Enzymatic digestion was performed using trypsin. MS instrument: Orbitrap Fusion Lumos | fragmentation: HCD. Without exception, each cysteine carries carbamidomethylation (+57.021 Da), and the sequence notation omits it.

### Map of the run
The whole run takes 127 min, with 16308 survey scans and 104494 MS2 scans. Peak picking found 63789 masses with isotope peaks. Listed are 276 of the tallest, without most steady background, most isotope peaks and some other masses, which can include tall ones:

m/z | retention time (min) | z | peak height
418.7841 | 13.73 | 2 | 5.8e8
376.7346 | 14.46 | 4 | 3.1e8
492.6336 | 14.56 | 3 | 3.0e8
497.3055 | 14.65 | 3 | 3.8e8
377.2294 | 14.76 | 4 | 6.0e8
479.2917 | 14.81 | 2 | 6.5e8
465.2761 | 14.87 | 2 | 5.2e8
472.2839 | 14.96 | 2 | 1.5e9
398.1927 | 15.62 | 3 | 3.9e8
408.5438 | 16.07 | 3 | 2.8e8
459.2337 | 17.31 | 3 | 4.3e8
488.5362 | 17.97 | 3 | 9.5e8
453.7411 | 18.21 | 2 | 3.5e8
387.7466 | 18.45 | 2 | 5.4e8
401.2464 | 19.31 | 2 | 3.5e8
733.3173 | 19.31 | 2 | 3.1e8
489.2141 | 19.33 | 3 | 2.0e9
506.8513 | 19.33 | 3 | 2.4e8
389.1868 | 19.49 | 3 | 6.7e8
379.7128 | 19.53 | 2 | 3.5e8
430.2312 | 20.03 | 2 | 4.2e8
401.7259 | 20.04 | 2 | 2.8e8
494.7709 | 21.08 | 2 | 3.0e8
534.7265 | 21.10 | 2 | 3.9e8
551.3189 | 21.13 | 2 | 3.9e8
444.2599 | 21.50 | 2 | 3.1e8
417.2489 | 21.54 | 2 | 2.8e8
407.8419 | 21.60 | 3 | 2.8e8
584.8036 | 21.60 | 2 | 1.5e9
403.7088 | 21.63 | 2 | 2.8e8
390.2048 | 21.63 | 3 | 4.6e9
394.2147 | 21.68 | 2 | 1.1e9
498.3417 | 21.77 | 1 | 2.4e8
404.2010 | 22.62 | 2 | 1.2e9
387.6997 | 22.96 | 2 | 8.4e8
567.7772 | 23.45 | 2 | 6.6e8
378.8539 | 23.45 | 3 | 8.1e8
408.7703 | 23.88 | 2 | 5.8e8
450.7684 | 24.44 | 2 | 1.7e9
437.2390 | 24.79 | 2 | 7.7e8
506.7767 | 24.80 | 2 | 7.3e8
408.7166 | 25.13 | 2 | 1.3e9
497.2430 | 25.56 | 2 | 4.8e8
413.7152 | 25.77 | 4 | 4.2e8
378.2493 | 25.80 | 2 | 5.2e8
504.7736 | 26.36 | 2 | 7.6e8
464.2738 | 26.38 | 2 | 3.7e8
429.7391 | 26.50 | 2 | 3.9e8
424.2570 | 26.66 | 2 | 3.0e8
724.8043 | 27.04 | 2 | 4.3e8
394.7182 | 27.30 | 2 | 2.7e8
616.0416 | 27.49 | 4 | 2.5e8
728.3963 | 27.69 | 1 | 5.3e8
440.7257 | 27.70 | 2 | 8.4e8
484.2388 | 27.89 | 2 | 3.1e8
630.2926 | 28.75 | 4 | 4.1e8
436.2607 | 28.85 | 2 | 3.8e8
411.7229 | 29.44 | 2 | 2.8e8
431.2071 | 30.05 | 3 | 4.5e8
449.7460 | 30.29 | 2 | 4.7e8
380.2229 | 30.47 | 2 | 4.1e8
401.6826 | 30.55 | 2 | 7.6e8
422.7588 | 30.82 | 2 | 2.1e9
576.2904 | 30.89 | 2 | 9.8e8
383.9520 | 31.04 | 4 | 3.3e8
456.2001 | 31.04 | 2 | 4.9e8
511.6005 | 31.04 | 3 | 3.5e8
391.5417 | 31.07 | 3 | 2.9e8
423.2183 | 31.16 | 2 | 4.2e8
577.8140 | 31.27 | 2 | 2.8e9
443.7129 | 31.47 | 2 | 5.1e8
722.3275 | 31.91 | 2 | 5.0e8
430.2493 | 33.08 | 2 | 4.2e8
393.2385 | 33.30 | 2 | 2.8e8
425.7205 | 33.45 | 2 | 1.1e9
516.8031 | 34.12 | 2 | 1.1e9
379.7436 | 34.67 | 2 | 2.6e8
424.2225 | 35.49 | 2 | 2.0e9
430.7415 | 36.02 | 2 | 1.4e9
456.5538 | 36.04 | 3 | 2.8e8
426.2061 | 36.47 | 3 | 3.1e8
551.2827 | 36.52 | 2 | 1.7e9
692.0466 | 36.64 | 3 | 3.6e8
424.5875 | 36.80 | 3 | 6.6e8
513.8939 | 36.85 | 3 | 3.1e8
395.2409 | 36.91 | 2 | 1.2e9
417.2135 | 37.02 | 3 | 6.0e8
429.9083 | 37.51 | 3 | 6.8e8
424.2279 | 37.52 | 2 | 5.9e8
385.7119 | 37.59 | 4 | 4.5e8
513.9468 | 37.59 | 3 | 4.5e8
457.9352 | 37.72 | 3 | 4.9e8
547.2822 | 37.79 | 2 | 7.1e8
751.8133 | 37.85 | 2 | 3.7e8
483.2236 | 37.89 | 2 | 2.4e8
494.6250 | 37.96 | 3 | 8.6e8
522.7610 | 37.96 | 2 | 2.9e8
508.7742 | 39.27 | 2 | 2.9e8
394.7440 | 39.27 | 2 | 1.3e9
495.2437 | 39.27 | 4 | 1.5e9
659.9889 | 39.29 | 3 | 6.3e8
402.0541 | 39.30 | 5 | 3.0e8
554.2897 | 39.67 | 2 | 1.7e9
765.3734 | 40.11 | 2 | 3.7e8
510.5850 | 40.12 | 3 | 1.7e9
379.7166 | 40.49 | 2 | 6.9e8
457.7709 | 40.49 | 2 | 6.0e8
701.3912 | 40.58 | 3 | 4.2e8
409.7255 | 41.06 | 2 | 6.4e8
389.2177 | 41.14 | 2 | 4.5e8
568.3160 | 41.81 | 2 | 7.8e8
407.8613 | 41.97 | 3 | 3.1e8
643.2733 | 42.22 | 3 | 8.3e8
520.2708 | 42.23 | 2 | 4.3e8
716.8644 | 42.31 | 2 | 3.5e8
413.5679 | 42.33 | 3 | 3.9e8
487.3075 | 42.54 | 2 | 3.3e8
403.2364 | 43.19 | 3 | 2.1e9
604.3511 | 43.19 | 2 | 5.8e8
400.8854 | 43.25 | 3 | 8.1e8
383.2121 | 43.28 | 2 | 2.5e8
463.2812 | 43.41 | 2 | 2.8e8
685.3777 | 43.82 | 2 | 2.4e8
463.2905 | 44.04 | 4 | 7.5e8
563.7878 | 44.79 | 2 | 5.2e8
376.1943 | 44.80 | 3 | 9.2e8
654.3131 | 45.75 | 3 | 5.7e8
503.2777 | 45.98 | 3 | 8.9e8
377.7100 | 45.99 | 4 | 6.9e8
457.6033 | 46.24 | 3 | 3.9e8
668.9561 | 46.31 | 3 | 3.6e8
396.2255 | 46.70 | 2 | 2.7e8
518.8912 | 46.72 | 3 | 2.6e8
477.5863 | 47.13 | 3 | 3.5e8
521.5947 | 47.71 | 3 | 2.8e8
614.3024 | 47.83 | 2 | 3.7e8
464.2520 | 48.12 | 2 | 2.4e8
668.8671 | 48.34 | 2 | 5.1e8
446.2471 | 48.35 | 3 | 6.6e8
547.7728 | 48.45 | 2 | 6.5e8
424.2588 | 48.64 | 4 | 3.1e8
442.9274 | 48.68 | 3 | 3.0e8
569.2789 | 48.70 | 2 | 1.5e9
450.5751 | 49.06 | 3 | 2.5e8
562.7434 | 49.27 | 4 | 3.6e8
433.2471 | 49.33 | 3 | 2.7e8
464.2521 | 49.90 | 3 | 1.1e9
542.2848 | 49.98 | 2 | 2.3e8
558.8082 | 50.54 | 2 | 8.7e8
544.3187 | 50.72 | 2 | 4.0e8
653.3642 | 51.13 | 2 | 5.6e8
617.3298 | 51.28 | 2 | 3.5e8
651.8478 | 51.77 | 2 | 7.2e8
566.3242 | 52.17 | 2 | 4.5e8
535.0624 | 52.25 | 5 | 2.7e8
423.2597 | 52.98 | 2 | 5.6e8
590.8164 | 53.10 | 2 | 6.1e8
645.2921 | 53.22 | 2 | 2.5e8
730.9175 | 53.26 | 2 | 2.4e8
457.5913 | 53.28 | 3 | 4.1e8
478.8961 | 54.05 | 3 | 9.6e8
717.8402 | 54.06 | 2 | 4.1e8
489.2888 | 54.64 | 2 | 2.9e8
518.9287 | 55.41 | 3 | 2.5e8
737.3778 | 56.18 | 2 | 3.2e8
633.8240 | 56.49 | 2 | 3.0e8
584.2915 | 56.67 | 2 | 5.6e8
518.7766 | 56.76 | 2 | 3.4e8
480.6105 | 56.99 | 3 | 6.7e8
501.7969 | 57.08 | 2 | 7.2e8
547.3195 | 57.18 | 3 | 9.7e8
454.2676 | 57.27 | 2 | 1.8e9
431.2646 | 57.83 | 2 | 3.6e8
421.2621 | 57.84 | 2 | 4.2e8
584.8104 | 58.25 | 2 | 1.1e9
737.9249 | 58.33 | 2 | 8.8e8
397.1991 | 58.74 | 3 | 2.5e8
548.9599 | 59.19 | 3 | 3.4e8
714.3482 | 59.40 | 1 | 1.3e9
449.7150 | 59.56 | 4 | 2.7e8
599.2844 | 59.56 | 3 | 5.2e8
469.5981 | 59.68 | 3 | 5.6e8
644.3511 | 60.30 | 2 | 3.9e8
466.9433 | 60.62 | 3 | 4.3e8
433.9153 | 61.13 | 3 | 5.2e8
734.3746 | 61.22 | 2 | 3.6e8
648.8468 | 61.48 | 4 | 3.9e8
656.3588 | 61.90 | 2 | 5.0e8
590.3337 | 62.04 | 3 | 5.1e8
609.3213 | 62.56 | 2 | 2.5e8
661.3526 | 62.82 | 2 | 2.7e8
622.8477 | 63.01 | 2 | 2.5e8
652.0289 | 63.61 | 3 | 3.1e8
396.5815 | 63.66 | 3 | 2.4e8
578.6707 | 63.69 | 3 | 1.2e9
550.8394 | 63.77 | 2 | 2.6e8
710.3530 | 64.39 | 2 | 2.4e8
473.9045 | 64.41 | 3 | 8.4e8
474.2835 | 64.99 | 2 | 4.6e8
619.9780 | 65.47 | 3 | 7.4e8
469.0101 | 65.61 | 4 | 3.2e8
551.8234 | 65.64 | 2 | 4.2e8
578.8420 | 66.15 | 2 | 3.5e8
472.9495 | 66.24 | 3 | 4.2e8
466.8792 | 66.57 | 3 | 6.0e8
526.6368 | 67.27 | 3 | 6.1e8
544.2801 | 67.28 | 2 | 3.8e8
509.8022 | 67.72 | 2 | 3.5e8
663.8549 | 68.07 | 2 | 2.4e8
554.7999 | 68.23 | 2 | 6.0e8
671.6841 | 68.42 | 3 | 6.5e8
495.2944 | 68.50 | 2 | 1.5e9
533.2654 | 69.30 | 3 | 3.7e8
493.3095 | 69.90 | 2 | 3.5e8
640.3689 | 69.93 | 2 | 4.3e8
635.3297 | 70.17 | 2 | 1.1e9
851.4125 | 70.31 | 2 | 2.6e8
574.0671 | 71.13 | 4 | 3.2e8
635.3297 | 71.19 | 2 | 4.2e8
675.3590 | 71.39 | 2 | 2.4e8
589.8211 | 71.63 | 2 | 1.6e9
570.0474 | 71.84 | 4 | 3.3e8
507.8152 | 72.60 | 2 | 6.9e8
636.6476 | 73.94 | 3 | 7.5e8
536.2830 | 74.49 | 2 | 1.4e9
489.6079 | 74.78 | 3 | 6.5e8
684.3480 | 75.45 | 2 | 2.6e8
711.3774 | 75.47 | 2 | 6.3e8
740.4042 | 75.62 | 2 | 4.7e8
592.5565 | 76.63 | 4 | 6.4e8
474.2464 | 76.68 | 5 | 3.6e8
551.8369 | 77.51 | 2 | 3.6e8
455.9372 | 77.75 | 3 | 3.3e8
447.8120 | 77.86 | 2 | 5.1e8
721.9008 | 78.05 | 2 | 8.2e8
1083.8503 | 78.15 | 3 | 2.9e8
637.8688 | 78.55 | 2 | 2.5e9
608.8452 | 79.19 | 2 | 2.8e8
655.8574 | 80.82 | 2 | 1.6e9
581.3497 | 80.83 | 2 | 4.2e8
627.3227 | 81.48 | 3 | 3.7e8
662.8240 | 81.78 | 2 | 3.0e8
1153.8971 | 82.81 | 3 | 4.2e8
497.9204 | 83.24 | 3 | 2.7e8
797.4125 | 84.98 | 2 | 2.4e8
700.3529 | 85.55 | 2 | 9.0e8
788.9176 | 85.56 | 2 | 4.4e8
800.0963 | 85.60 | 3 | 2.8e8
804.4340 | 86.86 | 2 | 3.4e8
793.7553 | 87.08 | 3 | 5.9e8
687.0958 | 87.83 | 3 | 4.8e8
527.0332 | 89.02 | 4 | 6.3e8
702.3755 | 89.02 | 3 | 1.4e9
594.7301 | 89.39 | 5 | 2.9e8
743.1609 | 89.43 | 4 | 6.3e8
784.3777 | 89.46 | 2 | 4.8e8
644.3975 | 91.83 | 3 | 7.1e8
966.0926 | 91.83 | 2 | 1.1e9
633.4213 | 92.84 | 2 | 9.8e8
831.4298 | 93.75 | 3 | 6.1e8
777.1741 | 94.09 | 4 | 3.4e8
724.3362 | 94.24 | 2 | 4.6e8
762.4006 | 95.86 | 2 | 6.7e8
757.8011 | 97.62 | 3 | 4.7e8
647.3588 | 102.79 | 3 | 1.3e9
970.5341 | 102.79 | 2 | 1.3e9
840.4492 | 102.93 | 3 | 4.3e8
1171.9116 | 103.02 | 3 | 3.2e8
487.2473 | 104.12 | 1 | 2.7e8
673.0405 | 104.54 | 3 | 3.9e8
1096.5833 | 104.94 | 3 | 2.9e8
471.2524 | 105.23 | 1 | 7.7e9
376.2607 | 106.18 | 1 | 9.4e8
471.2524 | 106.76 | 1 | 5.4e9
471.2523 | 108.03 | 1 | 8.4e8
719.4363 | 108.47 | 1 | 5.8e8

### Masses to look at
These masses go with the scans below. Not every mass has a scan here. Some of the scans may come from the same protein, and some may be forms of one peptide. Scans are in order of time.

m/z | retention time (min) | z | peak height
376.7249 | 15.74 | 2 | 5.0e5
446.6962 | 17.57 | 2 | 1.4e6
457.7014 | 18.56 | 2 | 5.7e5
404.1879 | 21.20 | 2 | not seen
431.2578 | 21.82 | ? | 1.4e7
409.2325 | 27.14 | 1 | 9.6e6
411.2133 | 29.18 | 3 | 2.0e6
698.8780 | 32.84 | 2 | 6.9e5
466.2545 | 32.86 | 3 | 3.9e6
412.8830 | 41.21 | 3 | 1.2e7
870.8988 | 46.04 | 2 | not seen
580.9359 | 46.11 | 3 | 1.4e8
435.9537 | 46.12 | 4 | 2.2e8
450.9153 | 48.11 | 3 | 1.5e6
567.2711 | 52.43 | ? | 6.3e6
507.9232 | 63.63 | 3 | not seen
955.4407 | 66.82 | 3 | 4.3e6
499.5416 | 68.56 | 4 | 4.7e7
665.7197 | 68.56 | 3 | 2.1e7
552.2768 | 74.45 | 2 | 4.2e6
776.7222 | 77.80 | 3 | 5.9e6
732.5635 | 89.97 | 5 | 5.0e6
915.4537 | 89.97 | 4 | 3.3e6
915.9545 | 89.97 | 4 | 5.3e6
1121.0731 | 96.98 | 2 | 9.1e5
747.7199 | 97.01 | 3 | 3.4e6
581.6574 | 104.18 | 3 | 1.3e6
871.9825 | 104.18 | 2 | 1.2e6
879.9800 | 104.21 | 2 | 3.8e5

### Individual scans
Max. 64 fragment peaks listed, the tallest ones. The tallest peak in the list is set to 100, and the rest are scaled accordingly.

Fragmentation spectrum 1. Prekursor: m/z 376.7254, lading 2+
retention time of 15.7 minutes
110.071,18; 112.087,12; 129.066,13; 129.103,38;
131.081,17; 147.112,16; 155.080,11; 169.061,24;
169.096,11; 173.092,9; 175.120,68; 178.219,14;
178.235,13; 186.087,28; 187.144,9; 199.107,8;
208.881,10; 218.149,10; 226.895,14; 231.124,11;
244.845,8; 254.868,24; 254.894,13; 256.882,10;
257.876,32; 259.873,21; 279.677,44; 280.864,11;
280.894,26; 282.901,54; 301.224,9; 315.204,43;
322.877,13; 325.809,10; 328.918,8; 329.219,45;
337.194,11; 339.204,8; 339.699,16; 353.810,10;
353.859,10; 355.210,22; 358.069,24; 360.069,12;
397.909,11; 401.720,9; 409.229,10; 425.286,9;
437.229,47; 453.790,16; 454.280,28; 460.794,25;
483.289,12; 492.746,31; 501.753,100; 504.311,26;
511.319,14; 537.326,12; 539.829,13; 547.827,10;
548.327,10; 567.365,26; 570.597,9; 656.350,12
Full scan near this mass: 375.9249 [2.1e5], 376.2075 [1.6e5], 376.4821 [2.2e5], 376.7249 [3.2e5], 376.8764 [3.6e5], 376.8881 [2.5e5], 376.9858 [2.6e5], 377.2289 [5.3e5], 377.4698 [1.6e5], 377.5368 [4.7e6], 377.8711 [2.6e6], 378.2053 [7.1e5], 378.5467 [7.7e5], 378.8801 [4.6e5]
Best match: GQIVHAK [90%]
Annotated peaks: Imm-H = 110.071 | y_1-H2O = 129.103 | y_1 = 147.112 | b_2-NH3 = 169.061 | b_2 = 186.087 | y_2 = 218.149 | y_6-NH3^2 = 339.699 | y_3 = 355.210 | y_4 = 454.280 | y_5 = 567.365

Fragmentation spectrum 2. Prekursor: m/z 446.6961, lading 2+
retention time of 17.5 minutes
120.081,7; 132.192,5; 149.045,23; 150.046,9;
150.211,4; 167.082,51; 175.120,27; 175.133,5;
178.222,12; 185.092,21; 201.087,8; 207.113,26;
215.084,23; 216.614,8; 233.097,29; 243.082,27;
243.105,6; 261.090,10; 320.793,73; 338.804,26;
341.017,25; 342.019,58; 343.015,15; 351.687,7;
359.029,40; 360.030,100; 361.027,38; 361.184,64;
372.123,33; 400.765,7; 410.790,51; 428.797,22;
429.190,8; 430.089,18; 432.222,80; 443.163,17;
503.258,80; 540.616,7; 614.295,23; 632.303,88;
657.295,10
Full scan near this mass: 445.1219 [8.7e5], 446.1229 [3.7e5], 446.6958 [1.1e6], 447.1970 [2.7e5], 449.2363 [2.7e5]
Best match: EMEAAGER [99%]
Annotated peaks: y_1 = 175.120 | int. EA = 201.087 | y_4^2 = 216.614 | a_2 = 233.097 | b_2-H2O = 243.082 | b_2 = 261.090 | y_3 = 361.184 | b_3-H2O = 372.123 | y_4 = 432.222 | b_4-H2O = 443.163 | y_5 = 503.258 | y_6-H2O = 614.295 | y_6 = 632.303

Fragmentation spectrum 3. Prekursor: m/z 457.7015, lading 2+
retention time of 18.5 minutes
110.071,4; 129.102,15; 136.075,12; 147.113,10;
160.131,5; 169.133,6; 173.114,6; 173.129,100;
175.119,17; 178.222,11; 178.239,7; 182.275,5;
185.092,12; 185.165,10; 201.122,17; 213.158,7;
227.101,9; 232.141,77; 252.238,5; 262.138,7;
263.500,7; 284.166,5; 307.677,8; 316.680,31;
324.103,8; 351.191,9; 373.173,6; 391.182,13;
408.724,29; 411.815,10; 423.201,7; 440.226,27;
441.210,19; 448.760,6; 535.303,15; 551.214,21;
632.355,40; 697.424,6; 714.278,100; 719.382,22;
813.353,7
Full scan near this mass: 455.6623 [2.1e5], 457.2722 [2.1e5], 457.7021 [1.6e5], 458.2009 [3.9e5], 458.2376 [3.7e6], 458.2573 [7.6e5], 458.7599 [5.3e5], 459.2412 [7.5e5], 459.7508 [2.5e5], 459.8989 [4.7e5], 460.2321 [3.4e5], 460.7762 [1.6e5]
Best match: TVYCEDK [99%]
Annotated peaks: y_1-H2O = 129.102 | Imm-Y = 136.075 | y_1 = 147.113 | a_2 = 173.129 | b_2 = 201.122 | y_2 = 262.138 | y_3-H2O = 373.173 | y_3 = 391.182 | y_4 = 551.214 | y_5 = 714.278 | y_6 = 813.353

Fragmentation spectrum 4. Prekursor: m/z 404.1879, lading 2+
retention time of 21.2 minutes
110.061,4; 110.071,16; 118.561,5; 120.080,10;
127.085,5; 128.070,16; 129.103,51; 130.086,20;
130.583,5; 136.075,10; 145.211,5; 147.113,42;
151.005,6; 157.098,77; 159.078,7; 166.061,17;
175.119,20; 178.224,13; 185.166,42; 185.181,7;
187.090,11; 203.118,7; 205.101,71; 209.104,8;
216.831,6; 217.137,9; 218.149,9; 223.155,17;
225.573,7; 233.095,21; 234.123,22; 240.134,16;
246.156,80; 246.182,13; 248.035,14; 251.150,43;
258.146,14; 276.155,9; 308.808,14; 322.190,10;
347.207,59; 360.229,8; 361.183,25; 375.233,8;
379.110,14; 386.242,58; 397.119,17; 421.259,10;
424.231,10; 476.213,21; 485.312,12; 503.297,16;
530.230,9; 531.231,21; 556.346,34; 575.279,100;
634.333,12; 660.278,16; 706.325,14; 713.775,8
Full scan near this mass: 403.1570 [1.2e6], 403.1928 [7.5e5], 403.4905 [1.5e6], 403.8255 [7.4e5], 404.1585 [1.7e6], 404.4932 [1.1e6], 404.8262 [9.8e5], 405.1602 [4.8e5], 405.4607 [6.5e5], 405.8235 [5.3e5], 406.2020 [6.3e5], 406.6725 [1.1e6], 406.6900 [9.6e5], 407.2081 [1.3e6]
Best match: TMVDDAR [99%]
Annotated peaks: y_1 = 175.119 | a_2 = 205.101 | b_2 = 233.095 | y_2 = 246.156 | y_3 = 361.183 | y_4 = 476.213 | y_5 = 575.279 | y_6 = 706.325

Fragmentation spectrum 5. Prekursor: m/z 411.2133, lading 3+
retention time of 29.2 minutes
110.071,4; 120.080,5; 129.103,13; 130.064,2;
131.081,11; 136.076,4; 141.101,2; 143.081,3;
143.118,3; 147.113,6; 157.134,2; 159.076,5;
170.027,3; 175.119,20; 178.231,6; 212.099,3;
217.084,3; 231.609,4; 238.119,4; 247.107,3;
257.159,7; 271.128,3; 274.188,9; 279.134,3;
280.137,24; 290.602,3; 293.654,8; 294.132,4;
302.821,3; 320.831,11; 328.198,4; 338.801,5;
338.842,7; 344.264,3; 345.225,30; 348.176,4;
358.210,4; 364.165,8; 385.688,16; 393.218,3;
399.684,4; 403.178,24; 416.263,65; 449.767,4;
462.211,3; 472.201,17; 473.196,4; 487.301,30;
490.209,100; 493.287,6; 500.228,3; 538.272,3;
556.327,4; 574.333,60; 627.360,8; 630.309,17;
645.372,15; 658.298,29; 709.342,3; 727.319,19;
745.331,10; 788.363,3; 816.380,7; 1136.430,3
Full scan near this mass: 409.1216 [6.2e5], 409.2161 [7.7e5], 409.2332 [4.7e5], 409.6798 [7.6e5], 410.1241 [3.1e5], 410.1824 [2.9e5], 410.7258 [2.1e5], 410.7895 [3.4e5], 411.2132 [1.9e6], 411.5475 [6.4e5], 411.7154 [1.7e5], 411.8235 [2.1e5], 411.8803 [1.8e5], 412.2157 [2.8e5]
Best match: RMDSPASAAAVR [99%]
Annotated peaks: int. AS-CO = 131.081 | int. AA = 143.081 | int. AS = 159.076 | y_1 = 175.119 | y_2-NH3 = 257.159 | y_2 = 274.188 | b_5^2 = 294.132 | y_3-NH3 = 328.198 | y_3 = 345.225 | b_7-H2O^2 = 364.165 | b_8-H2O^2 = 399.684 | b_3 = 403.178 | y_4 = 416.263 | a_4 = 462.211 | b_4-H2O = 472.201 | y_5 = 487.301 | b_4 = 490.209 | y_6-H2O = 556.327 | y_6 = 574.333 | y_7-H2O = 627.360 | a_6 = 630.309 | y_7 = 645.372 | b_6 = 658.298 | b_7-H2O = 727.319 | b_7 = 745.331

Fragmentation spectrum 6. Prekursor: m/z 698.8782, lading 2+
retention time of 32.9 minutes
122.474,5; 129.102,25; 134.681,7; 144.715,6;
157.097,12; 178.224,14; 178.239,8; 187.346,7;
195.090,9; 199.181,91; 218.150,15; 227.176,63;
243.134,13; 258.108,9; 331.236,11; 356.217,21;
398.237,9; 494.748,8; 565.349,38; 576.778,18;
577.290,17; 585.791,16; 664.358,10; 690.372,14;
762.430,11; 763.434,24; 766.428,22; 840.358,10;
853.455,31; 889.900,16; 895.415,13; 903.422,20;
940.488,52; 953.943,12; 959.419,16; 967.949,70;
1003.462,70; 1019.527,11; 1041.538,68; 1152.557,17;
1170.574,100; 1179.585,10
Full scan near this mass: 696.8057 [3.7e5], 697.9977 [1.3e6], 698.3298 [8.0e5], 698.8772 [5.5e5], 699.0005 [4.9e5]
Best match: ILETSSSNPHLAK [99%]
Annotated peaks: y_1-H2O = 129.102 | a_2 = 199.181 | y_2 = 218.150 | b_2 = 227.176 | int. LE = 243.134 | y_3 = 331.236 | b_3 = 356.217 | y_5 = 565.349 | y_11-H2O^2 = 576.778 | y_11^2 = 585.791 | parent-NH3^2 = 690.372 | y_7 = 766.428 | y_8 = 853.455 | y_9 = 940.488 | y_10 = 1041.538 | y_11-H2O = 1152.557 | y_11 = 1170.574 | b_11 = 1179.585

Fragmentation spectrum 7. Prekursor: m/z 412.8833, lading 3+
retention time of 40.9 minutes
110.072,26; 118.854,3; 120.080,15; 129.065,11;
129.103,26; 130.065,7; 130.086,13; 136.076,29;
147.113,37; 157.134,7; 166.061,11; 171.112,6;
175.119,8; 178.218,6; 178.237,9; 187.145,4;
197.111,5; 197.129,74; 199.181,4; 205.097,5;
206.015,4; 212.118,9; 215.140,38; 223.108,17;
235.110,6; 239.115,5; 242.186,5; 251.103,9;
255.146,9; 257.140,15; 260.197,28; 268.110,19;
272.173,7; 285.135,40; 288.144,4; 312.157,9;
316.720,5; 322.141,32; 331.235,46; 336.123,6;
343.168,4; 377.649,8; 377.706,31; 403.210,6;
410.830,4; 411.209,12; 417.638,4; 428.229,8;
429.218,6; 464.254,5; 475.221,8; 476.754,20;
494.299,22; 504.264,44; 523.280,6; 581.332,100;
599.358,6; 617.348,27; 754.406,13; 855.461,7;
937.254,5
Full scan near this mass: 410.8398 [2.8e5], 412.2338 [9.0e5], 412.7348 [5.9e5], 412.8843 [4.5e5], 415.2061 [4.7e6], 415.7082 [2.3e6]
Best match: FHPTHLTMPR [99%]
Annotated peaks: Imm-H = 110.072 | Imm-F = 120.080 | y_1 = 175.119 | y_2-NH3 = 255.146 | a_2 = 257.140 | y_2 = 272.173 | b_2 = 285.135 | y_6^2 = 377.706 | y_3 = 403.210 | y_7^2 = 428.229 | y_8^2 = 476.754 | y_4 = 504.264 | y_5 = 617.348 | y_6 = 754.406 | y_7 = 855.461

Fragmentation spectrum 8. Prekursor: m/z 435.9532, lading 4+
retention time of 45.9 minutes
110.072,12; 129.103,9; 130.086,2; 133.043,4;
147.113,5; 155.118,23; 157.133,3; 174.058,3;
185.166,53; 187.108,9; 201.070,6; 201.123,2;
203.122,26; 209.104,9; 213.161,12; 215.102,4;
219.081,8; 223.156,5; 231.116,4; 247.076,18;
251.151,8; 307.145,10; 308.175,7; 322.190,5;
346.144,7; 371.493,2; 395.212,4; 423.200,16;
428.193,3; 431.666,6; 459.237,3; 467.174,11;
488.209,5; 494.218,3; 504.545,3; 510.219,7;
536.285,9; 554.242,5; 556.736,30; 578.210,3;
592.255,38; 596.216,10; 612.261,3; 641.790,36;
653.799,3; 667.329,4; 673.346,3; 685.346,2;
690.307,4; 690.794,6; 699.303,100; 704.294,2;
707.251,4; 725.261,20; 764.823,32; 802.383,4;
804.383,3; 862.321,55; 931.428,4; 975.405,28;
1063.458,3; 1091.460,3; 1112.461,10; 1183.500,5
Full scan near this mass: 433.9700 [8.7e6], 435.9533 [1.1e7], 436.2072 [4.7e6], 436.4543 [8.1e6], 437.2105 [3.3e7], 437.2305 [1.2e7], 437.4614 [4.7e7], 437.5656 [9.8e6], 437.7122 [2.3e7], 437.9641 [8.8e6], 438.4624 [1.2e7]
Best match: LVMDVAHIHEECCK [99%]
Annotated peaks: Imm-H = 110.072 | y_1-H2O = 129.103 | y_1-NH3 = 130.086 | Imm-C(cam) = 133.043 | y_1 = 147.113 | a_2 = 185.166 | int. DV-CO = 187.108 | int. VM-CO = 203.122 | int. AH = 209.104 | b_2 = 213.161 | int. DV = 215.102 | int. MD-CO = 219.081 | int. HI-CO = 223.156 | int. VM = 231.116 | int. MD = 247.076 | int. HI = 251.151 | y_2 = 307.145 | int. VAH = 308.175 | int. AHI = 322.190 | int. VMD = 346.144 | y_8^3 = 371.493 | int. DVAH = 423.200 | y_10^3 = 428.193 | y_6^2 = 431.666 | y_3 = 467.174 | y_7^2 = 488.209 | y_12^3 = 510.219 | y_8^2 = 556.736 | y_4-H2O = 578.210 | y_9^2 = 592.255 | y_4 = 596.216 | y_10^2 = 641.790 | y_11-NH3^2 = 690.794 | y_11^2 = 699.303 | y_5-H2O = 707.251 | y_5 = 725.261 | y_12^2 = 764.823 | y_6 = 862.321 | y_7 = 975.405 | y_8 = 1112.461 | y_9 = 1183.500

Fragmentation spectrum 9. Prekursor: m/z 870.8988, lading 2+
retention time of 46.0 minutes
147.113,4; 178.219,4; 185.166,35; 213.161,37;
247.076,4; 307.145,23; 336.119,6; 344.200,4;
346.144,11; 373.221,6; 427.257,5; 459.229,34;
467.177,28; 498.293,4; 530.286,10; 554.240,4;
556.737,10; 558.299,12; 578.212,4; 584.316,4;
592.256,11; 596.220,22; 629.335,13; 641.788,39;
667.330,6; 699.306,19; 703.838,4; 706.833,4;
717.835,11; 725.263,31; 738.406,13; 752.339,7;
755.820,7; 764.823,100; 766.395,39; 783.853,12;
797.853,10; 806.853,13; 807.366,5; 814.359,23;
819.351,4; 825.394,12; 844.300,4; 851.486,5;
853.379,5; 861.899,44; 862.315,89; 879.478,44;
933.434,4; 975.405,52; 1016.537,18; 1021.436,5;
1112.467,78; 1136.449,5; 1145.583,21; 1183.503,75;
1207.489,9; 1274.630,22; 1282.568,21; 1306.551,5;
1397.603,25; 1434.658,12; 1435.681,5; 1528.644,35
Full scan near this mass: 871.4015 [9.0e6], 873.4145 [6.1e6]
Same neutral mass as scan 8, in a different charge state and at about the same time. Shared peaks include scan 8's y_7, y_8, y_8^2, y_9, y_9^2, y_10^2, y_11^2 and y_12^2.
Best match: LVMDVAHIHEECCK [99%]
Annotated peaks: y_1 = 147.113 | a_2 = 185.166 | b_2 = 213.161 | int. MD = 247.076 | y_2 = 307.145 | b_3 = 344.200 | int. VMD = 346.144 | b_4 = 459.229 | y_3 = 467.177 | y_8^2 = 556.737 | b_5 = 558.299 | y_4-H2O = 578.212 | y_9^2 = 592.256 | y_4 = 596.220 | b_6 = 629.335 | y_10^2 = 641.788 | y_11^2 = 699.306 | b_12^2 = 717.835 | y_5 = 725.263 | y_12-H2O^2 = 755.820 | y_12^2 = 764.823 | b_7 = 766.395 | b_13^2 = 797.853 | y_13^2 = 814.359 | a_8 = 851.486 | parent-H2O^2 = 861.899 | y_6 = 862.315 | b_8 = 879.478 | y_7 = 975.405 | b_9 = 1016.537 | y_8 = 1112.467 | b_10 = 1145.583 | y_9 = 1183.503 | b_11 = 1274.630 | y_10 = 1282.568 | y_11 = 1397.603 | b_12 = 1434.658 | y_12 = 1528.644

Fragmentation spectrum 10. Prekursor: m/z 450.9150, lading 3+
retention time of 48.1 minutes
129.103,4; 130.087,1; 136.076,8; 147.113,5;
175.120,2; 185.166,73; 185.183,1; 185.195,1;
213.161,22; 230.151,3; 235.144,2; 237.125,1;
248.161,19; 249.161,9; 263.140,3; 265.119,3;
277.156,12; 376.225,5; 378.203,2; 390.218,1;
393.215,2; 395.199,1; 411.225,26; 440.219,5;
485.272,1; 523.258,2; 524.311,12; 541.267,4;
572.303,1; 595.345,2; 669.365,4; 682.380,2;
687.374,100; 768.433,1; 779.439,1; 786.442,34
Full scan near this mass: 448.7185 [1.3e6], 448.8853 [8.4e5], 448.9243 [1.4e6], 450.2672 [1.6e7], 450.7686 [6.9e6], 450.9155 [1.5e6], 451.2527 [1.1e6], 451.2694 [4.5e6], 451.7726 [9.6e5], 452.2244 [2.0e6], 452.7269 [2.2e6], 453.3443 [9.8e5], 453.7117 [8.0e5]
Best match: KNLESPSSFTIK [85%]
Annotated peaks: y_1-H2O = 129.103 | y_1-NH3 = 130.087 | y_1 = 147.113 | y_7^2 = 390.218 | b_4 = 485.272 | b_5 = 572.303 | y_5 = 595.345 | b_6 = 669.365 | y_6 = 682.380 | y_7 = 779.439
Further peaks fit a co-eluting peptide: IVYLYTK/2 at m/z 450.27, with b_2 = 213.161 | y_2 = 248.161 | b_3 = 376.225 | y_3 = 411.225 | y_4 = 524.311 | y_5 = 687.374 | y_6 = 786.442

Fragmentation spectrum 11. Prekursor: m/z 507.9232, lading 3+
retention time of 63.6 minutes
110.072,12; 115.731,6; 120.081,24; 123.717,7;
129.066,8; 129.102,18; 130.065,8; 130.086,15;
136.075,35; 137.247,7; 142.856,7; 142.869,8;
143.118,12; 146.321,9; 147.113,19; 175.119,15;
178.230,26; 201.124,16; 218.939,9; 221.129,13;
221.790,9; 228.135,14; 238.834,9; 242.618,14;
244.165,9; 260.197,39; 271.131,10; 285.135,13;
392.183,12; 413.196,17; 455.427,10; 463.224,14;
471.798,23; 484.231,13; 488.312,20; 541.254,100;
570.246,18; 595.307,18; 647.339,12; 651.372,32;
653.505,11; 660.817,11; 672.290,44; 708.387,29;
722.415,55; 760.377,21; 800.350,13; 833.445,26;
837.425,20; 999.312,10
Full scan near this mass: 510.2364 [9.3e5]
Best match: HFQAGMQAYIDIK [99%]
Annotated peaks: Imm-H = 110.072 | Imm-F = 120.081 | int. AG = 129.066 | y_1-H2O = 129.102 | y_1-NH3 = 130.086 | Imm-Y = 136.075 | y_1 = 147.113 | b_4^2 = 242.618 | y_2 = 260.197 | b_5^2 = 271.131 | b_2 = 285.135 | int. YID = 392.183 | b_3 = 413.196 | b_4 = 484.231 | y_4 = 488.312 | b_5 = 541.254 | y_5 = 651.372 | b_6 = 672.290 | y_6 = 722.415 | b_7 = 800.350 | y_7-NH3 = 833.445

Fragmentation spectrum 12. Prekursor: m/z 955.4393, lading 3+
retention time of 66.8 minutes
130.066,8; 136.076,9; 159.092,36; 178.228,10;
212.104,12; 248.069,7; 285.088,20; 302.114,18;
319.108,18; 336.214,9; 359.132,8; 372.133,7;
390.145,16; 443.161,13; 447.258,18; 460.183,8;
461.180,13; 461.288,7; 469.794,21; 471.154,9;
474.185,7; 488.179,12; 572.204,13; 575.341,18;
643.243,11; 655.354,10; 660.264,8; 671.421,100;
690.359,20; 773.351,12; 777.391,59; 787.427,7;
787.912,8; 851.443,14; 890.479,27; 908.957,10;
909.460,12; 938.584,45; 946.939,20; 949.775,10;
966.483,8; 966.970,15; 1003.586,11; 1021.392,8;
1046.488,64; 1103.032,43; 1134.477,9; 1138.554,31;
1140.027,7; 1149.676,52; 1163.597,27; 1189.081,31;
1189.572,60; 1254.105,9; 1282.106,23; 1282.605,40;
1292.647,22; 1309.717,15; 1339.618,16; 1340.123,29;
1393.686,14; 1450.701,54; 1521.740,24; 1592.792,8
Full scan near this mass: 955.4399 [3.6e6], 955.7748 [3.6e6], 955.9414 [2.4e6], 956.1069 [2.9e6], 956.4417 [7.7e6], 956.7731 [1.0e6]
Best match: WDGETAICDDGATYCPNPGIPLGTRK [99%]
Annotated peaks: Imm-Y = 136.076 | Imm-W = 159.092 | int. PN = 212.104 | b_2 = 302.114 | y_6^2 = 336.214 | b_3 = 359.132 | int. CPN = 372.133 | a_4 = 460.183 | y_4 = 461.288 | y_9^2 = 469.794 | b_4 = 488.179 | y_11^2 = 575.341 | y_12^2 = 655.354 | b_6 = 660.264 | y_6 = 671.421 | b_7 = 773.351 | y_16^2 = 851.443 | y_17^2 = 908.957 | y_17^2 M+1 = 909.460 | y_9 = 938.584 | parent-NH3^3 = 949.775 | y_18^2 = 966.483 | y_19^2 = 1046.488 | y_20^2 = 1103.032 | y_21^2 = 1138.554 | y_11 = 1149.676 | y_22^2 = 1189.081 | y_24^2 = 1282.106 | y_24^2 M+1 = 1282.605 | y_12 = 1309.717 | y_25^2 = 1339.618 | y_25^2 M+1 = 1340.123

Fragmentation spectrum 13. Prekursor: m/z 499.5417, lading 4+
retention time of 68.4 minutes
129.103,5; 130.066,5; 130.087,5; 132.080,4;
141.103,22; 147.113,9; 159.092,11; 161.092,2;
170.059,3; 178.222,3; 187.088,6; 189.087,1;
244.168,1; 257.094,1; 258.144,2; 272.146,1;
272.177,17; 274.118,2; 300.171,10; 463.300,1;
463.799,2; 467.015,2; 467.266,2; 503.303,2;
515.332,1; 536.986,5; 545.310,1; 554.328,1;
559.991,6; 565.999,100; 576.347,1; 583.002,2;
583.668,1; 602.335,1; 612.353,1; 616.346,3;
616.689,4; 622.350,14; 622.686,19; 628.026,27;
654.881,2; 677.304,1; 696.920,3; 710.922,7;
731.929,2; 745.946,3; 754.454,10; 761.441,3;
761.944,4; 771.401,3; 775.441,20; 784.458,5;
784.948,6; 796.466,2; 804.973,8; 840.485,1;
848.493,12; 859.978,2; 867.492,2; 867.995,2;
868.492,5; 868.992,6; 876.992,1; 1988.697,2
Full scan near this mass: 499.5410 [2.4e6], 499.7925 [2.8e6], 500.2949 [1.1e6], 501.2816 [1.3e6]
Best match: LWSTSLRPELVRPALEK [99%]
Annotated peaks: y_1-H2O = 129.103 | y_2-NH3^2 = 130.066 | y_1-NH3 = 130.087 | y_1 = 147.113 | Imm-W = 159.092 | int. ST-CO = 161.092 | int. ST = 189.087 | y_2-H2O = 258.144 | a_2 = 272.177 | int. WS = 274.118 | b_2 = 300.171 | y_8^2 = 463.300 | y_13^3 = 503.303 | y_14^3 = 536.986 | y_15^3 = 565.999 | y_10^2 = 576.347 | y_16^3 = 628.026 | y_13-NH3^2 = 745.946 | y_13^2 = 754.454 | y_14-NH3^2 = 796.466 | y_14^2 = 804.973 | y_15^2 = 848.493

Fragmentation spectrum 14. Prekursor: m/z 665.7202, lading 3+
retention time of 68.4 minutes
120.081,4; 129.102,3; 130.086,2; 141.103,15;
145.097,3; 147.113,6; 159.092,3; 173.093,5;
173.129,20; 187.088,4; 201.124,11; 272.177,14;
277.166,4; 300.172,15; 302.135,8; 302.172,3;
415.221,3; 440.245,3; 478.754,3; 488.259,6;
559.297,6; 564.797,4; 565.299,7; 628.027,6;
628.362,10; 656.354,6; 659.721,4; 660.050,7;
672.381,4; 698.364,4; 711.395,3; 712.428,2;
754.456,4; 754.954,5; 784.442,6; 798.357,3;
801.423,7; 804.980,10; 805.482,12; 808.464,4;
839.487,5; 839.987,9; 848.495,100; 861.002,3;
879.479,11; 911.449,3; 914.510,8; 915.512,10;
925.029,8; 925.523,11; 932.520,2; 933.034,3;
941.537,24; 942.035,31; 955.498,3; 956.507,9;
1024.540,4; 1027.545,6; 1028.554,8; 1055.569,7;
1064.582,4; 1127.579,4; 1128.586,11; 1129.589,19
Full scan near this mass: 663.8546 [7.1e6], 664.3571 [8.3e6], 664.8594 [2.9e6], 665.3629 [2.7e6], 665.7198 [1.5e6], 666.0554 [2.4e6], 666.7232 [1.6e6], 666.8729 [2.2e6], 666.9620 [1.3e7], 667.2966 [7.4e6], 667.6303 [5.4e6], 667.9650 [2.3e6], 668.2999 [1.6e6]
Same neutral mass as scan 13, in a different charge state and at about the same time. Shared peaks include scan 13's b_2, y_1, y_13^2, y_14^2, y_15^2 and y_16^3.
Best match: LWSTSLRPELVRPALEK [90%]
Annotated peaks: y_1-H2O = 129.102 | y_1-NH3 = 130.086 | y_1 = 147.113 | Imm-W = 159.092 | int. SL-CO = 173.129 | int. SL = 201.124 | a_2 = 272.177 | b_2 = 300.172 | int. TSL = 302.172 | b_4 = 488.259 | y_16^3 = 628.027 | y_16^3 M+1 = 628.362 | parent-H2O^3 = 659.721 | parent-NH3^3 = 660.050 | b_12-NH3^2 = 711.395 | y_13^2 = 754.456 | y_13^2 M+1 = 754.954 | y_14^2 = 804.980 | y_14^2 M+1 = 805.482 | y_15-H2O^2 = 839.487 | y_15-NH3^2 = 839.987 | y_15^2 = 848.495 | b_16^2 = 925.029 | b_16^2 M+1 = 925.523 | y_16-H2O^2 = 932.520 | y_16-NH3^2 = 933.034 | b_8 = 941.537

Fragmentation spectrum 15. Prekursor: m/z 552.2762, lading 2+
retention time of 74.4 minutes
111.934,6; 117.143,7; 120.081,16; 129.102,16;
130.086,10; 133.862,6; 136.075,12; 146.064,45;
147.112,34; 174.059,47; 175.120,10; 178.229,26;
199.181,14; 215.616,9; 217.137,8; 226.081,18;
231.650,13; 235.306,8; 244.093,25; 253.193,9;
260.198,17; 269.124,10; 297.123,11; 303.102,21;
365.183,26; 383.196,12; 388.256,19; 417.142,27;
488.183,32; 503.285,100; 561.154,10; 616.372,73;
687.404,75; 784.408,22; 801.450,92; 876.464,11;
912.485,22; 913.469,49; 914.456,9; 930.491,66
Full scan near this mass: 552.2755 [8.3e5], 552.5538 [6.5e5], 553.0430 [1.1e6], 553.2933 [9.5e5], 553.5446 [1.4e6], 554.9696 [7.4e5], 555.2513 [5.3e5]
Best match: (+26.02)-M(+15.99)ENALDQLK [90%]
Annotated peaks: y_1-H2O = 129.102 | y_1-NH3 = 130.086 | a_1 = 146.064 | y_1 = 147.112 | b_1 = 174.059 | int. EN-H2O = 226.081 | int. EN = 244.093 | y_2 = 260.198 | b_2 = 303.102 | y_3 = 388.256 | b_3 = 417.142 | b_4 = 488.183 | y_4 = 503.285 | y_5 = 616.372 | y_6 = 687.404 | y_7 = 801.450 | y_8-H2O = 912.485 | y_8-NH3 = 913.469 | y_8 = 930.491

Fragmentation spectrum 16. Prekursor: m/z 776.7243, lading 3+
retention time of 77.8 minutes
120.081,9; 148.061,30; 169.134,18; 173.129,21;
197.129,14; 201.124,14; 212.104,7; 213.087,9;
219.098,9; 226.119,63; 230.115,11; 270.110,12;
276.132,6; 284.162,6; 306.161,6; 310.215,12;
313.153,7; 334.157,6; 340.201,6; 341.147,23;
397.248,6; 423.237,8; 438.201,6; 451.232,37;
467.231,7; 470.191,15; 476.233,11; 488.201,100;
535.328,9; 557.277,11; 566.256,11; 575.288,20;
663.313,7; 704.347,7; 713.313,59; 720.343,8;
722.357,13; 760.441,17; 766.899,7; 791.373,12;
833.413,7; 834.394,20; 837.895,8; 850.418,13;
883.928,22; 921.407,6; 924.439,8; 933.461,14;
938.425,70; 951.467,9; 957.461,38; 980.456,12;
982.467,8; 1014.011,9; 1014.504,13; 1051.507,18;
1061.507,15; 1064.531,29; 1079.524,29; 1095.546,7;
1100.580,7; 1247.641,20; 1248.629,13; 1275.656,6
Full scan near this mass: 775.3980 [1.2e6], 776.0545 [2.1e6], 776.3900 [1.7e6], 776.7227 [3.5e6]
Best match: SITLFVQEDRAQLYIDCEK [90%]
Annotated peaks: Imm-F = 120.081 | a_2 = 173.129 | b_2 = 201.124 | b_3-H2O = 284.162 | b_4-H2O = 397.248 | y_13^2 = 834.394 | y_14^2 = 883.928 | y_15^2 = 957.461 | y_16^2 = 1014.011 | y_16^2 M+1 = 1014.504 | y_17^2 = 1064.531

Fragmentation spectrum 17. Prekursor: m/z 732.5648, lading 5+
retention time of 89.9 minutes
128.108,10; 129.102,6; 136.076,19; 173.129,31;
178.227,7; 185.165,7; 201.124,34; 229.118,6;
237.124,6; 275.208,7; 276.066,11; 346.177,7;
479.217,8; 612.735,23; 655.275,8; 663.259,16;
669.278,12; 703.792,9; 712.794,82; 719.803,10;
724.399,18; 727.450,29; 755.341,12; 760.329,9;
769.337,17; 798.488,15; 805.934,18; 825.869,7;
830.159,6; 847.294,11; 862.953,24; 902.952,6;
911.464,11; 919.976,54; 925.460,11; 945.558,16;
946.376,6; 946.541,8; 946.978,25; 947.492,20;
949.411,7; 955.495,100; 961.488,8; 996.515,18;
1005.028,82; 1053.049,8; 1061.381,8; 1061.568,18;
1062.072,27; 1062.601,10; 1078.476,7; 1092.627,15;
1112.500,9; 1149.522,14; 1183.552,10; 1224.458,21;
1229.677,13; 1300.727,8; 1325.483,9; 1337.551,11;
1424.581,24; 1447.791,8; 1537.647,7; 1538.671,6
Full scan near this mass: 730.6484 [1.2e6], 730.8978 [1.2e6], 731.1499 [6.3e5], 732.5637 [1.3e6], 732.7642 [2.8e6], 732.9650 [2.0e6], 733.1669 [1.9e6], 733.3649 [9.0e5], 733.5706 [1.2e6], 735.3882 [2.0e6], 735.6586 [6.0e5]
Best match: VTYDVNRDDACDLLVANNYFAHFFAPQNLKK [99%]
Annotated peaks: y_1-H2O = 129.102 | Imm-Y = 136.076 | a_2 = 173.129 | b_2 = 201.124 | int. DL = 229.118 | y_2 = 275.208 | int. CD = 276.066 | b_3-H2O = 346.177 | b_4 = 479.217 | b_11^2 = 655.275 | b_12-H2O^2 = 703.792 | b_12^2 = 712.794 | y_12^2 = 724.399 | y_6 = 727.450 | b_13-H2O^2 = 760.329 | b_13^2 = 769.337 | y_7 = 798.488 | y_13^2 = 805.934 | y_14^2 = 862.953 | y_15-NH3^2 = 911.464 | y_15^2 = 919.976 | y_8 = 945.558 | y_16-NH3^2 = 946.978 | y_16^2 = 955.495 | y_17-NH3^2 = 996.515 | y_17^2 = 1005.028 | y_18-NH3^2 = 1053.049 | y_18^2 = 1061.568 | y_18^2 M+1 = 1062.072 | b_9 = 1078.476 | y_9 = 1092.627 | b_10 = 1149.522 | y_10 = 1229.677 | y_11 = 1300.727 | b_12 = 1424.581 | y_12 = 1447.791

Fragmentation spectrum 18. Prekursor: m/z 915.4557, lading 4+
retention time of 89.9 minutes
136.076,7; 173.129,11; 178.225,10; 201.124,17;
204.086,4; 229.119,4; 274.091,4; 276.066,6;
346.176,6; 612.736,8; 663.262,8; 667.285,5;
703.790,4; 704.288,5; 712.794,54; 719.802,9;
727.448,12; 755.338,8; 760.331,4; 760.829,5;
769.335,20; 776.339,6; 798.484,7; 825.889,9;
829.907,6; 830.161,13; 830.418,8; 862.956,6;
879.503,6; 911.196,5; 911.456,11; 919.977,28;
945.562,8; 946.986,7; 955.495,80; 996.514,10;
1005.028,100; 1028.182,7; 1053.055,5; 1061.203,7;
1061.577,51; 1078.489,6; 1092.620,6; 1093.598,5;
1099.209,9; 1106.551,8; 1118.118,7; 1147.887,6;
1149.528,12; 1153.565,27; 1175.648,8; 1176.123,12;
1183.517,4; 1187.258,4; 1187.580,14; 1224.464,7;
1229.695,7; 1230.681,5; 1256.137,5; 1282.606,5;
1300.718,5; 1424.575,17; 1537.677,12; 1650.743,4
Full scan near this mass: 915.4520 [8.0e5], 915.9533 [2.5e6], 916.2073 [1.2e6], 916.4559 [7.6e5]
Same neutral mass as scan 17, in a different charge state and at about the same time. Shared peaks include that scan's y_9, y_10, y_11, y_14^2, y_15^2, y_16^2, y_17^2 and y_18^2.
Best match: VTYDVNRDDACDLLVANNYFAHFFAPQNLKK [99%]
Annotated peaks: Imm-Y = 136.076 | a_2 = 173.129 | b_2 = 201.124 | int. DL = 229.119 | int. CD = 276.066 | b_3-H2O = 346.176 | b_12-H2O^2 = 703.790 | b_12-NH3^2 = 704.288 | b_12^2 = 712.794 | y_6 = 727.448 | b_13-H2O^2 = 760.331 | b_13-NH3^2 = 760.829 | b_13^2 = 769.335 | y_7 = 798.484 | b_14^2 = 825.889 | b_7-H2O = 830.418 | y_14^2 = 862.956 | parent-NH3^4 = 911.196 | y_15-NH3^2 = 911.456 | y_15^2 = 919.977 | y_8 = 945.562 | y_16-NH3^2 = 946.986 | y_16^2 = 955.495 | y_17-NH3^2 = 996.514 | y_17^2 = 1005.028 | y_18-NH3^2 = 1053.055 | y_18^2 = 1061.577 | b_9 = 1078.489 | y_9 = 1092.620 | y_28^3 = 1099.209 | y_19^2 = 1118.118 | b_10 = 1149.528 | y_29^3 = 1153.565 | y_20^2 = 1175.648 | y_30^3 = 1187.258 | y_10 = 1229.695 | y_11 = 1300.718 | b_12 = 1424.575 | b_13 = 1537.677 | b_14 = 1650.743

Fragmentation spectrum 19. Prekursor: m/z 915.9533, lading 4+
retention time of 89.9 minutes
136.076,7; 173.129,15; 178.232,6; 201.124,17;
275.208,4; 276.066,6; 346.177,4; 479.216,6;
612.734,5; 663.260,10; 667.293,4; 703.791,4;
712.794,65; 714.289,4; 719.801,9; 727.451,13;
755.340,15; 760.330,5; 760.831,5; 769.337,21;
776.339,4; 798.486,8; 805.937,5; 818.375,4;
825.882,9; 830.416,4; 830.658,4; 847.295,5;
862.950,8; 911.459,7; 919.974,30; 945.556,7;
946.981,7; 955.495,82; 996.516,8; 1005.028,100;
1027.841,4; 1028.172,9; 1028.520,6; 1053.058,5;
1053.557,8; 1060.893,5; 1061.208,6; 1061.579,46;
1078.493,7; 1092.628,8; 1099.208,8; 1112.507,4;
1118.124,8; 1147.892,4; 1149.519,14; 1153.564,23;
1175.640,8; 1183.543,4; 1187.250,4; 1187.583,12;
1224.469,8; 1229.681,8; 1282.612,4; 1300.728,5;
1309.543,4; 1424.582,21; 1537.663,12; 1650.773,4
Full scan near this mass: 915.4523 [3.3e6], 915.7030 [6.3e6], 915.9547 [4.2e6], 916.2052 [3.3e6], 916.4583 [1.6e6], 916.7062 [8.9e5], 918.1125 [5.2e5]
Best match: VTYDVNRDDACDLLVANNYFAHFFAPQNLKK isolated at M+2 [99%]
Annotated peaks: Imm-Y = 136.076 | a_2 = 173.129 | b_2 = 201.124 | y_2 = 275.208 | int. CD = 276.066 | b_3-H2O = 346.177 | b_4 = 479.216 | b_12-H2O^2 = 703.791 | b_12^2 = 712.794 | y_6 = 727.451 | b_13-H2O^2 = 760.330 | b_13-NH3^2 = 760.831 | b_13^2 = 769.337 | y_7 = 798.486 | y_13^2 = 805.937 | b_14^2 = 825.882 | b_7-H2O = 830.416 | y_14^2 = 862.950 | y_15-NH3^2 = 911.459 | y_15^2 = 919.974 | y_8 = 945.556 | y_16-NH3^2 = 946.981 | y_16^2 = 955.495 | y_17-NH3^2 = 996.516 | y_17^2 = 1005.028 | y_26^3 = 1027.841 | y_26^3 M+1 = 1028.172 | y_18-NH3^2 = 1053.058 | y_18-NH3^2 M+1 = 1053.557 | y_18^2 = 1061.579 | b_9 = 1078.493 | y_9 = 1092.628 | y_28^3 = 1099.208 | y_19^2 = 1118.124 | b_10 = 1149.519 | y_29^3 = 1153.564 | y_20^2 = 1175.640 | y_30^3 = 1187.250 | y_30^3 M+1 = 1187.583 | y_10 = 1229.681 | y_11 = 1300.728 | b_11 = 1309.543 | b_12 = 1424.582 | b_13 = 1537.663 | b_14 = 1650.773

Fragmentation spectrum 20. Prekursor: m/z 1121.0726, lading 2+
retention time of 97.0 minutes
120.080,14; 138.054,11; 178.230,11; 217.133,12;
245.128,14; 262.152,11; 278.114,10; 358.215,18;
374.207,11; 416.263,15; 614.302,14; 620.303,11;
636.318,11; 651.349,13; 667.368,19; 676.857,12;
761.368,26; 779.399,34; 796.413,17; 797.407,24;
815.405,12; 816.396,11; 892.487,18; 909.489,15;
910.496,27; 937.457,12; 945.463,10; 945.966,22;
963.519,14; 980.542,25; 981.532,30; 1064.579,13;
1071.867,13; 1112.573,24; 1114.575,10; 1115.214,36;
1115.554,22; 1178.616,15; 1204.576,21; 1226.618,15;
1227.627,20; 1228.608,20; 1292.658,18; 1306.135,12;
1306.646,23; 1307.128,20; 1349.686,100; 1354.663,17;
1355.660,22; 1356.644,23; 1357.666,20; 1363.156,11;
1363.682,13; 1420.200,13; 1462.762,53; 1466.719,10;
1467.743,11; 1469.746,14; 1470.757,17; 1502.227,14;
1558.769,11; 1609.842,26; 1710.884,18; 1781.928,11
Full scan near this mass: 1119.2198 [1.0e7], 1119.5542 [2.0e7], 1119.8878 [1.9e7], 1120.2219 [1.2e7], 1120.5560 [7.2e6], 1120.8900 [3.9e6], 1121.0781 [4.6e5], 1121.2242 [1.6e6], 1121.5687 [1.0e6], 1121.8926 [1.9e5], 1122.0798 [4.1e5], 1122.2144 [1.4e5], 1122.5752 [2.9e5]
Best match: GLSMAATFIGNNTAIQELFSR [99%]
Annotated peaks: Imm-F = 120.080 | y_2-NH3 = 245.128 | y_2 = 262.152 | b_7-H2O = 614.302 | y_5 = 651.349 | b_8-H2O = 761.368 | y_6 = 779.399 | y_14-H2O^2 = 796.413 | y_7 = 892.487 | y_8 = 963.519 | y_9 = 1064.579 | parent-NH3^2 = 1112.573 | y_10 = 1178.616 | y_11 = 1292.658 | y_12 = 1349.686 | b_15 = 1462.762 | y_14 = 1609.842 | y_15 = 1710.884 | y_16 = 1781.928

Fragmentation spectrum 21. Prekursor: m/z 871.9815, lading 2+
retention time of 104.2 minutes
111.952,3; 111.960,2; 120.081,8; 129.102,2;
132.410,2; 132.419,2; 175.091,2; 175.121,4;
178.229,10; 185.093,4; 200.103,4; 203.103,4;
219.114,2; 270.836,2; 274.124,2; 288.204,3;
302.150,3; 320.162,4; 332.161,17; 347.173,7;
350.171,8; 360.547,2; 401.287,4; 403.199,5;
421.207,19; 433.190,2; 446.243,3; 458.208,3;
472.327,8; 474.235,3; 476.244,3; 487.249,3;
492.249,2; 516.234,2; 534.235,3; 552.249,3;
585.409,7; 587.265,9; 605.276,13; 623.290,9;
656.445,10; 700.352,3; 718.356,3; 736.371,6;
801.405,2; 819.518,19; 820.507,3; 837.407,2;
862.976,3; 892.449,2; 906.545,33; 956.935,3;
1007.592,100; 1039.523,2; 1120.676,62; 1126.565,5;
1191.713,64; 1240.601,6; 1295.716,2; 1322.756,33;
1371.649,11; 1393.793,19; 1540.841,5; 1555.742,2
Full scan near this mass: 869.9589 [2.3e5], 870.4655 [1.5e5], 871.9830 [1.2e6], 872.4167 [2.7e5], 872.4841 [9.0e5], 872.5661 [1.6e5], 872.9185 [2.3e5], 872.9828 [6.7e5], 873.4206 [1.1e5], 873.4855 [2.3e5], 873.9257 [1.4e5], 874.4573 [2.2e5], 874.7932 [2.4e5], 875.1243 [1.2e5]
Best match: TTFAMAITSYALALIR [99%]
Annotated peaks: Imm-F = 120.081 | y_1 = 175.121 | b_2-H2O = 185.093 | b_2 = 203.103 | int. FA = 219.114 | int. AMA = 274.124 | y_2 = 288.204 | int. TFA-H2O = 302.150 | int. TFA = 320.162 | b_3-H2O = 332.161 | b_3 = 350.171 | y_3 = 401.287 | b_4-H2O = 403.199 | b_4 = 421.207 | y_4 = 472.327 | b_5-H2O = 534.235 | b_5 = 552.249 | y_5 = 585.409 | b_6-H2O = 605.276 | b_6 = 623.290 | y_6 = 656.445 | b_7-H2O = 718.356 | b_7 = 736.371 | y_7 = 819.518 | parent-H2O^2 = 862.976 | y_8 = 906.545 | y_9 = 1007.592 | y_10 = 1120.676 | y_11 = 1191.713 | y_12 = 1322.756 | y_13 = 1393.793 | y_14 = 1540.841

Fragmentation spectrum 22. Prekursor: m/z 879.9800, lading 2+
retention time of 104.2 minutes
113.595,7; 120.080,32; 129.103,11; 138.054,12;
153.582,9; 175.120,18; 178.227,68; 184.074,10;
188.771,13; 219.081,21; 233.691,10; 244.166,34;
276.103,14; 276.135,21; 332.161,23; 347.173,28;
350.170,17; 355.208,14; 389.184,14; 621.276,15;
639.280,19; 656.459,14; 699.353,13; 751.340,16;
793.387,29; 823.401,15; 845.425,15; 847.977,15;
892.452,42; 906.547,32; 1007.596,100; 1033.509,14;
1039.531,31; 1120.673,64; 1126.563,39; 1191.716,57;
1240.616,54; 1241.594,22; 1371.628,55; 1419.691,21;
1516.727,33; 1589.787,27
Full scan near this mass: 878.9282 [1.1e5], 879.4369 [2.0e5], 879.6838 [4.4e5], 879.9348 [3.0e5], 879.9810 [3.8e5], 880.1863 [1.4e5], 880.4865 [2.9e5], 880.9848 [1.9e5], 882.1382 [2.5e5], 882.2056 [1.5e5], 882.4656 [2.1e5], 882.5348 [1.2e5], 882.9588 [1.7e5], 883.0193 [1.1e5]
Against scan 21, the neutral mass is about 16.00 Da heavier. Shared peaks include that scan's b_3, y_1, y_8, y_9, y_10 and y_11. Moved by the same mass: scan 21's b_6 to 639.280.
Best match: TTFAM(+15.99)AITSYALALIR [90%]
Annotated peaks: Imm-F = 120.080 | y_1 = 175.120 | b_3-H2O = 332.161 | b_3 = 350.170 | b_6-H2O = 621.276 | b_6 = 639.280 | parent-CH4SO^2 = 847.977 | y_8 = 906.547 | y_9 = 1007.596 | y_10 = 1120.673 | y_11 = 1191.716

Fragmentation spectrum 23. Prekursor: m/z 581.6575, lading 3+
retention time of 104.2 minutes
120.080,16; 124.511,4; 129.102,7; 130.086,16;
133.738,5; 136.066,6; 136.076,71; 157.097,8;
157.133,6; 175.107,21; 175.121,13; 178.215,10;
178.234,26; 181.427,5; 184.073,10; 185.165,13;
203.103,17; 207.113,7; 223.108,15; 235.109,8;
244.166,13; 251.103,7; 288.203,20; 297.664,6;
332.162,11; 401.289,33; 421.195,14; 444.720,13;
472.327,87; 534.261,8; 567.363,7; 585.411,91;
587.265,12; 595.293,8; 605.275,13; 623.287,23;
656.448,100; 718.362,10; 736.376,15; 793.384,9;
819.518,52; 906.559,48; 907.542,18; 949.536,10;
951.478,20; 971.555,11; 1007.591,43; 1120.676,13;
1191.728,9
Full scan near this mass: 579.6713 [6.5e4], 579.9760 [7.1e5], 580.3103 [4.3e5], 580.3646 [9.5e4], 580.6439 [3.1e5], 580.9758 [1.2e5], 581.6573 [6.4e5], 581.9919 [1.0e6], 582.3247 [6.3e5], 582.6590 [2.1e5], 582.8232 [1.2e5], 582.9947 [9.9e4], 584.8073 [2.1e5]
The same neutral mass as scan 21, at another charge and at about the same time. Shared peaks include that scan's y_3, y_4, y_5, y_6, y_7, y_9, y_10 and y_11.
Best match: TTFAMAITSYALALIR [99%]
Annotated peaks: Imm-F = 120.080 | Imm-Y = 136.076 | a_2 = 175.107 | y_1 = 175.121 | b_2 = 203.103 | int. YA-CO = 207.113 | int. SY-CO = 223.108 | int. YA = 235.109 | int. SY = 251.103 | y_2 = 288.203 | b_3-H2O = 332.162 | y_3 = 401.289 | int. FAMA = 421.195 | y_4 = 472.327 | y_5 = 585.411 | a_6 = 595.293 | b_6-H2O = 605.275 | b_6 = 623.287 | y_6 = 656.448 | b_7-H2O = 718.362 | b_7 = 736.376 | y_7 = 819.518 | y_9 = 1007.591 | y_10 = 1120.676 | y_11 = 1191.728

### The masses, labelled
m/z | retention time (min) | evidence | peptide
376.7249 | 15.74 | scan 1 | GQIVHAK
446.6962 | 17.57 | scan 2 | EMEAAGER
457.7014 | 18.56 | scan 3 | TVYCEDK
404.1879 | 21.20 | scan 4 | TMVDDAR
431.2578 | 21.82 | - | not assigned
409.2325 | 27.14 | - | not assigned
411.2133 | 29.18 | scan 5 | RMDSPASAAAVR
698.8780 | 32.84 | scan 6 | ILETSSSNPHLAK
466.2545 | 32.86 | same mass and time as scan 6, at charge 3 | ILETSSSNPHLAK
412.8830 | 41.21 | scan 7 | FHPTHLTMPR
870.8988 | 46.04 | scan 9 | LVMDVAHIHEECCK
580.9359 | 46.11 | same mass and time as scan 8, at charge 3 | LVMDVAHIHEECCK
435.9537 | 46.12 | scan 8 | LVMDVAHIHEECCK
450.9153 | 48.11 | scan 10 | KNLESPSSFTIK
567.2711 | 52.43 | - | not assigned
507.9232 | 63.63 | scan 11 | HFQAGMQAYIDIK
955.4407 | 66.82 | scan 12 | WDGETAICDDGATYCPNPGIPLGTRK
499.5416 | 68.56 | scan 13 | LWSTSLRPELVRPALEK
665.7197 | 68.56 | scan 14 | LWSTSLRPELVRPALEK
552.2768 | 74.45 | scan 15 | (+26.02)-M(+15.99)ENALDQLK
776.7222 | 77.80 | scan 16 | SITLFVQEDRAQLYIDCEK
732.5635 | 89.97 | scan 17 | VTYDVNRDDACDLLVANNYFAHFFAPQNLKK
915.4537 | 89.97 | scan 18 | VTYDVNRDDACDLLVANNYFAHFFAPQNLKK
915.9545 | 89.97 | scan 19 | VTYDVNRDDACDLLVANNYFAHFFAPQNLKK isolated at M+2
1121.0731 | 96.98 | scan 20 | GLSMAATFIGNNTAIQELFSR
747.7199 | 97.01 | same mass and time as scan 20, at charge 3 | GLSMAATFIGNNTAIQELFSR
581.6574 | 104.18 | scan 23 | TTFAMAITSYALALIR
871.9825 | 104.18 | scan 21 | TTFAMAITSYALALIR
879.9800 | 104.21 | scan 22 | TTFAM(+15.99)AITSYALALIR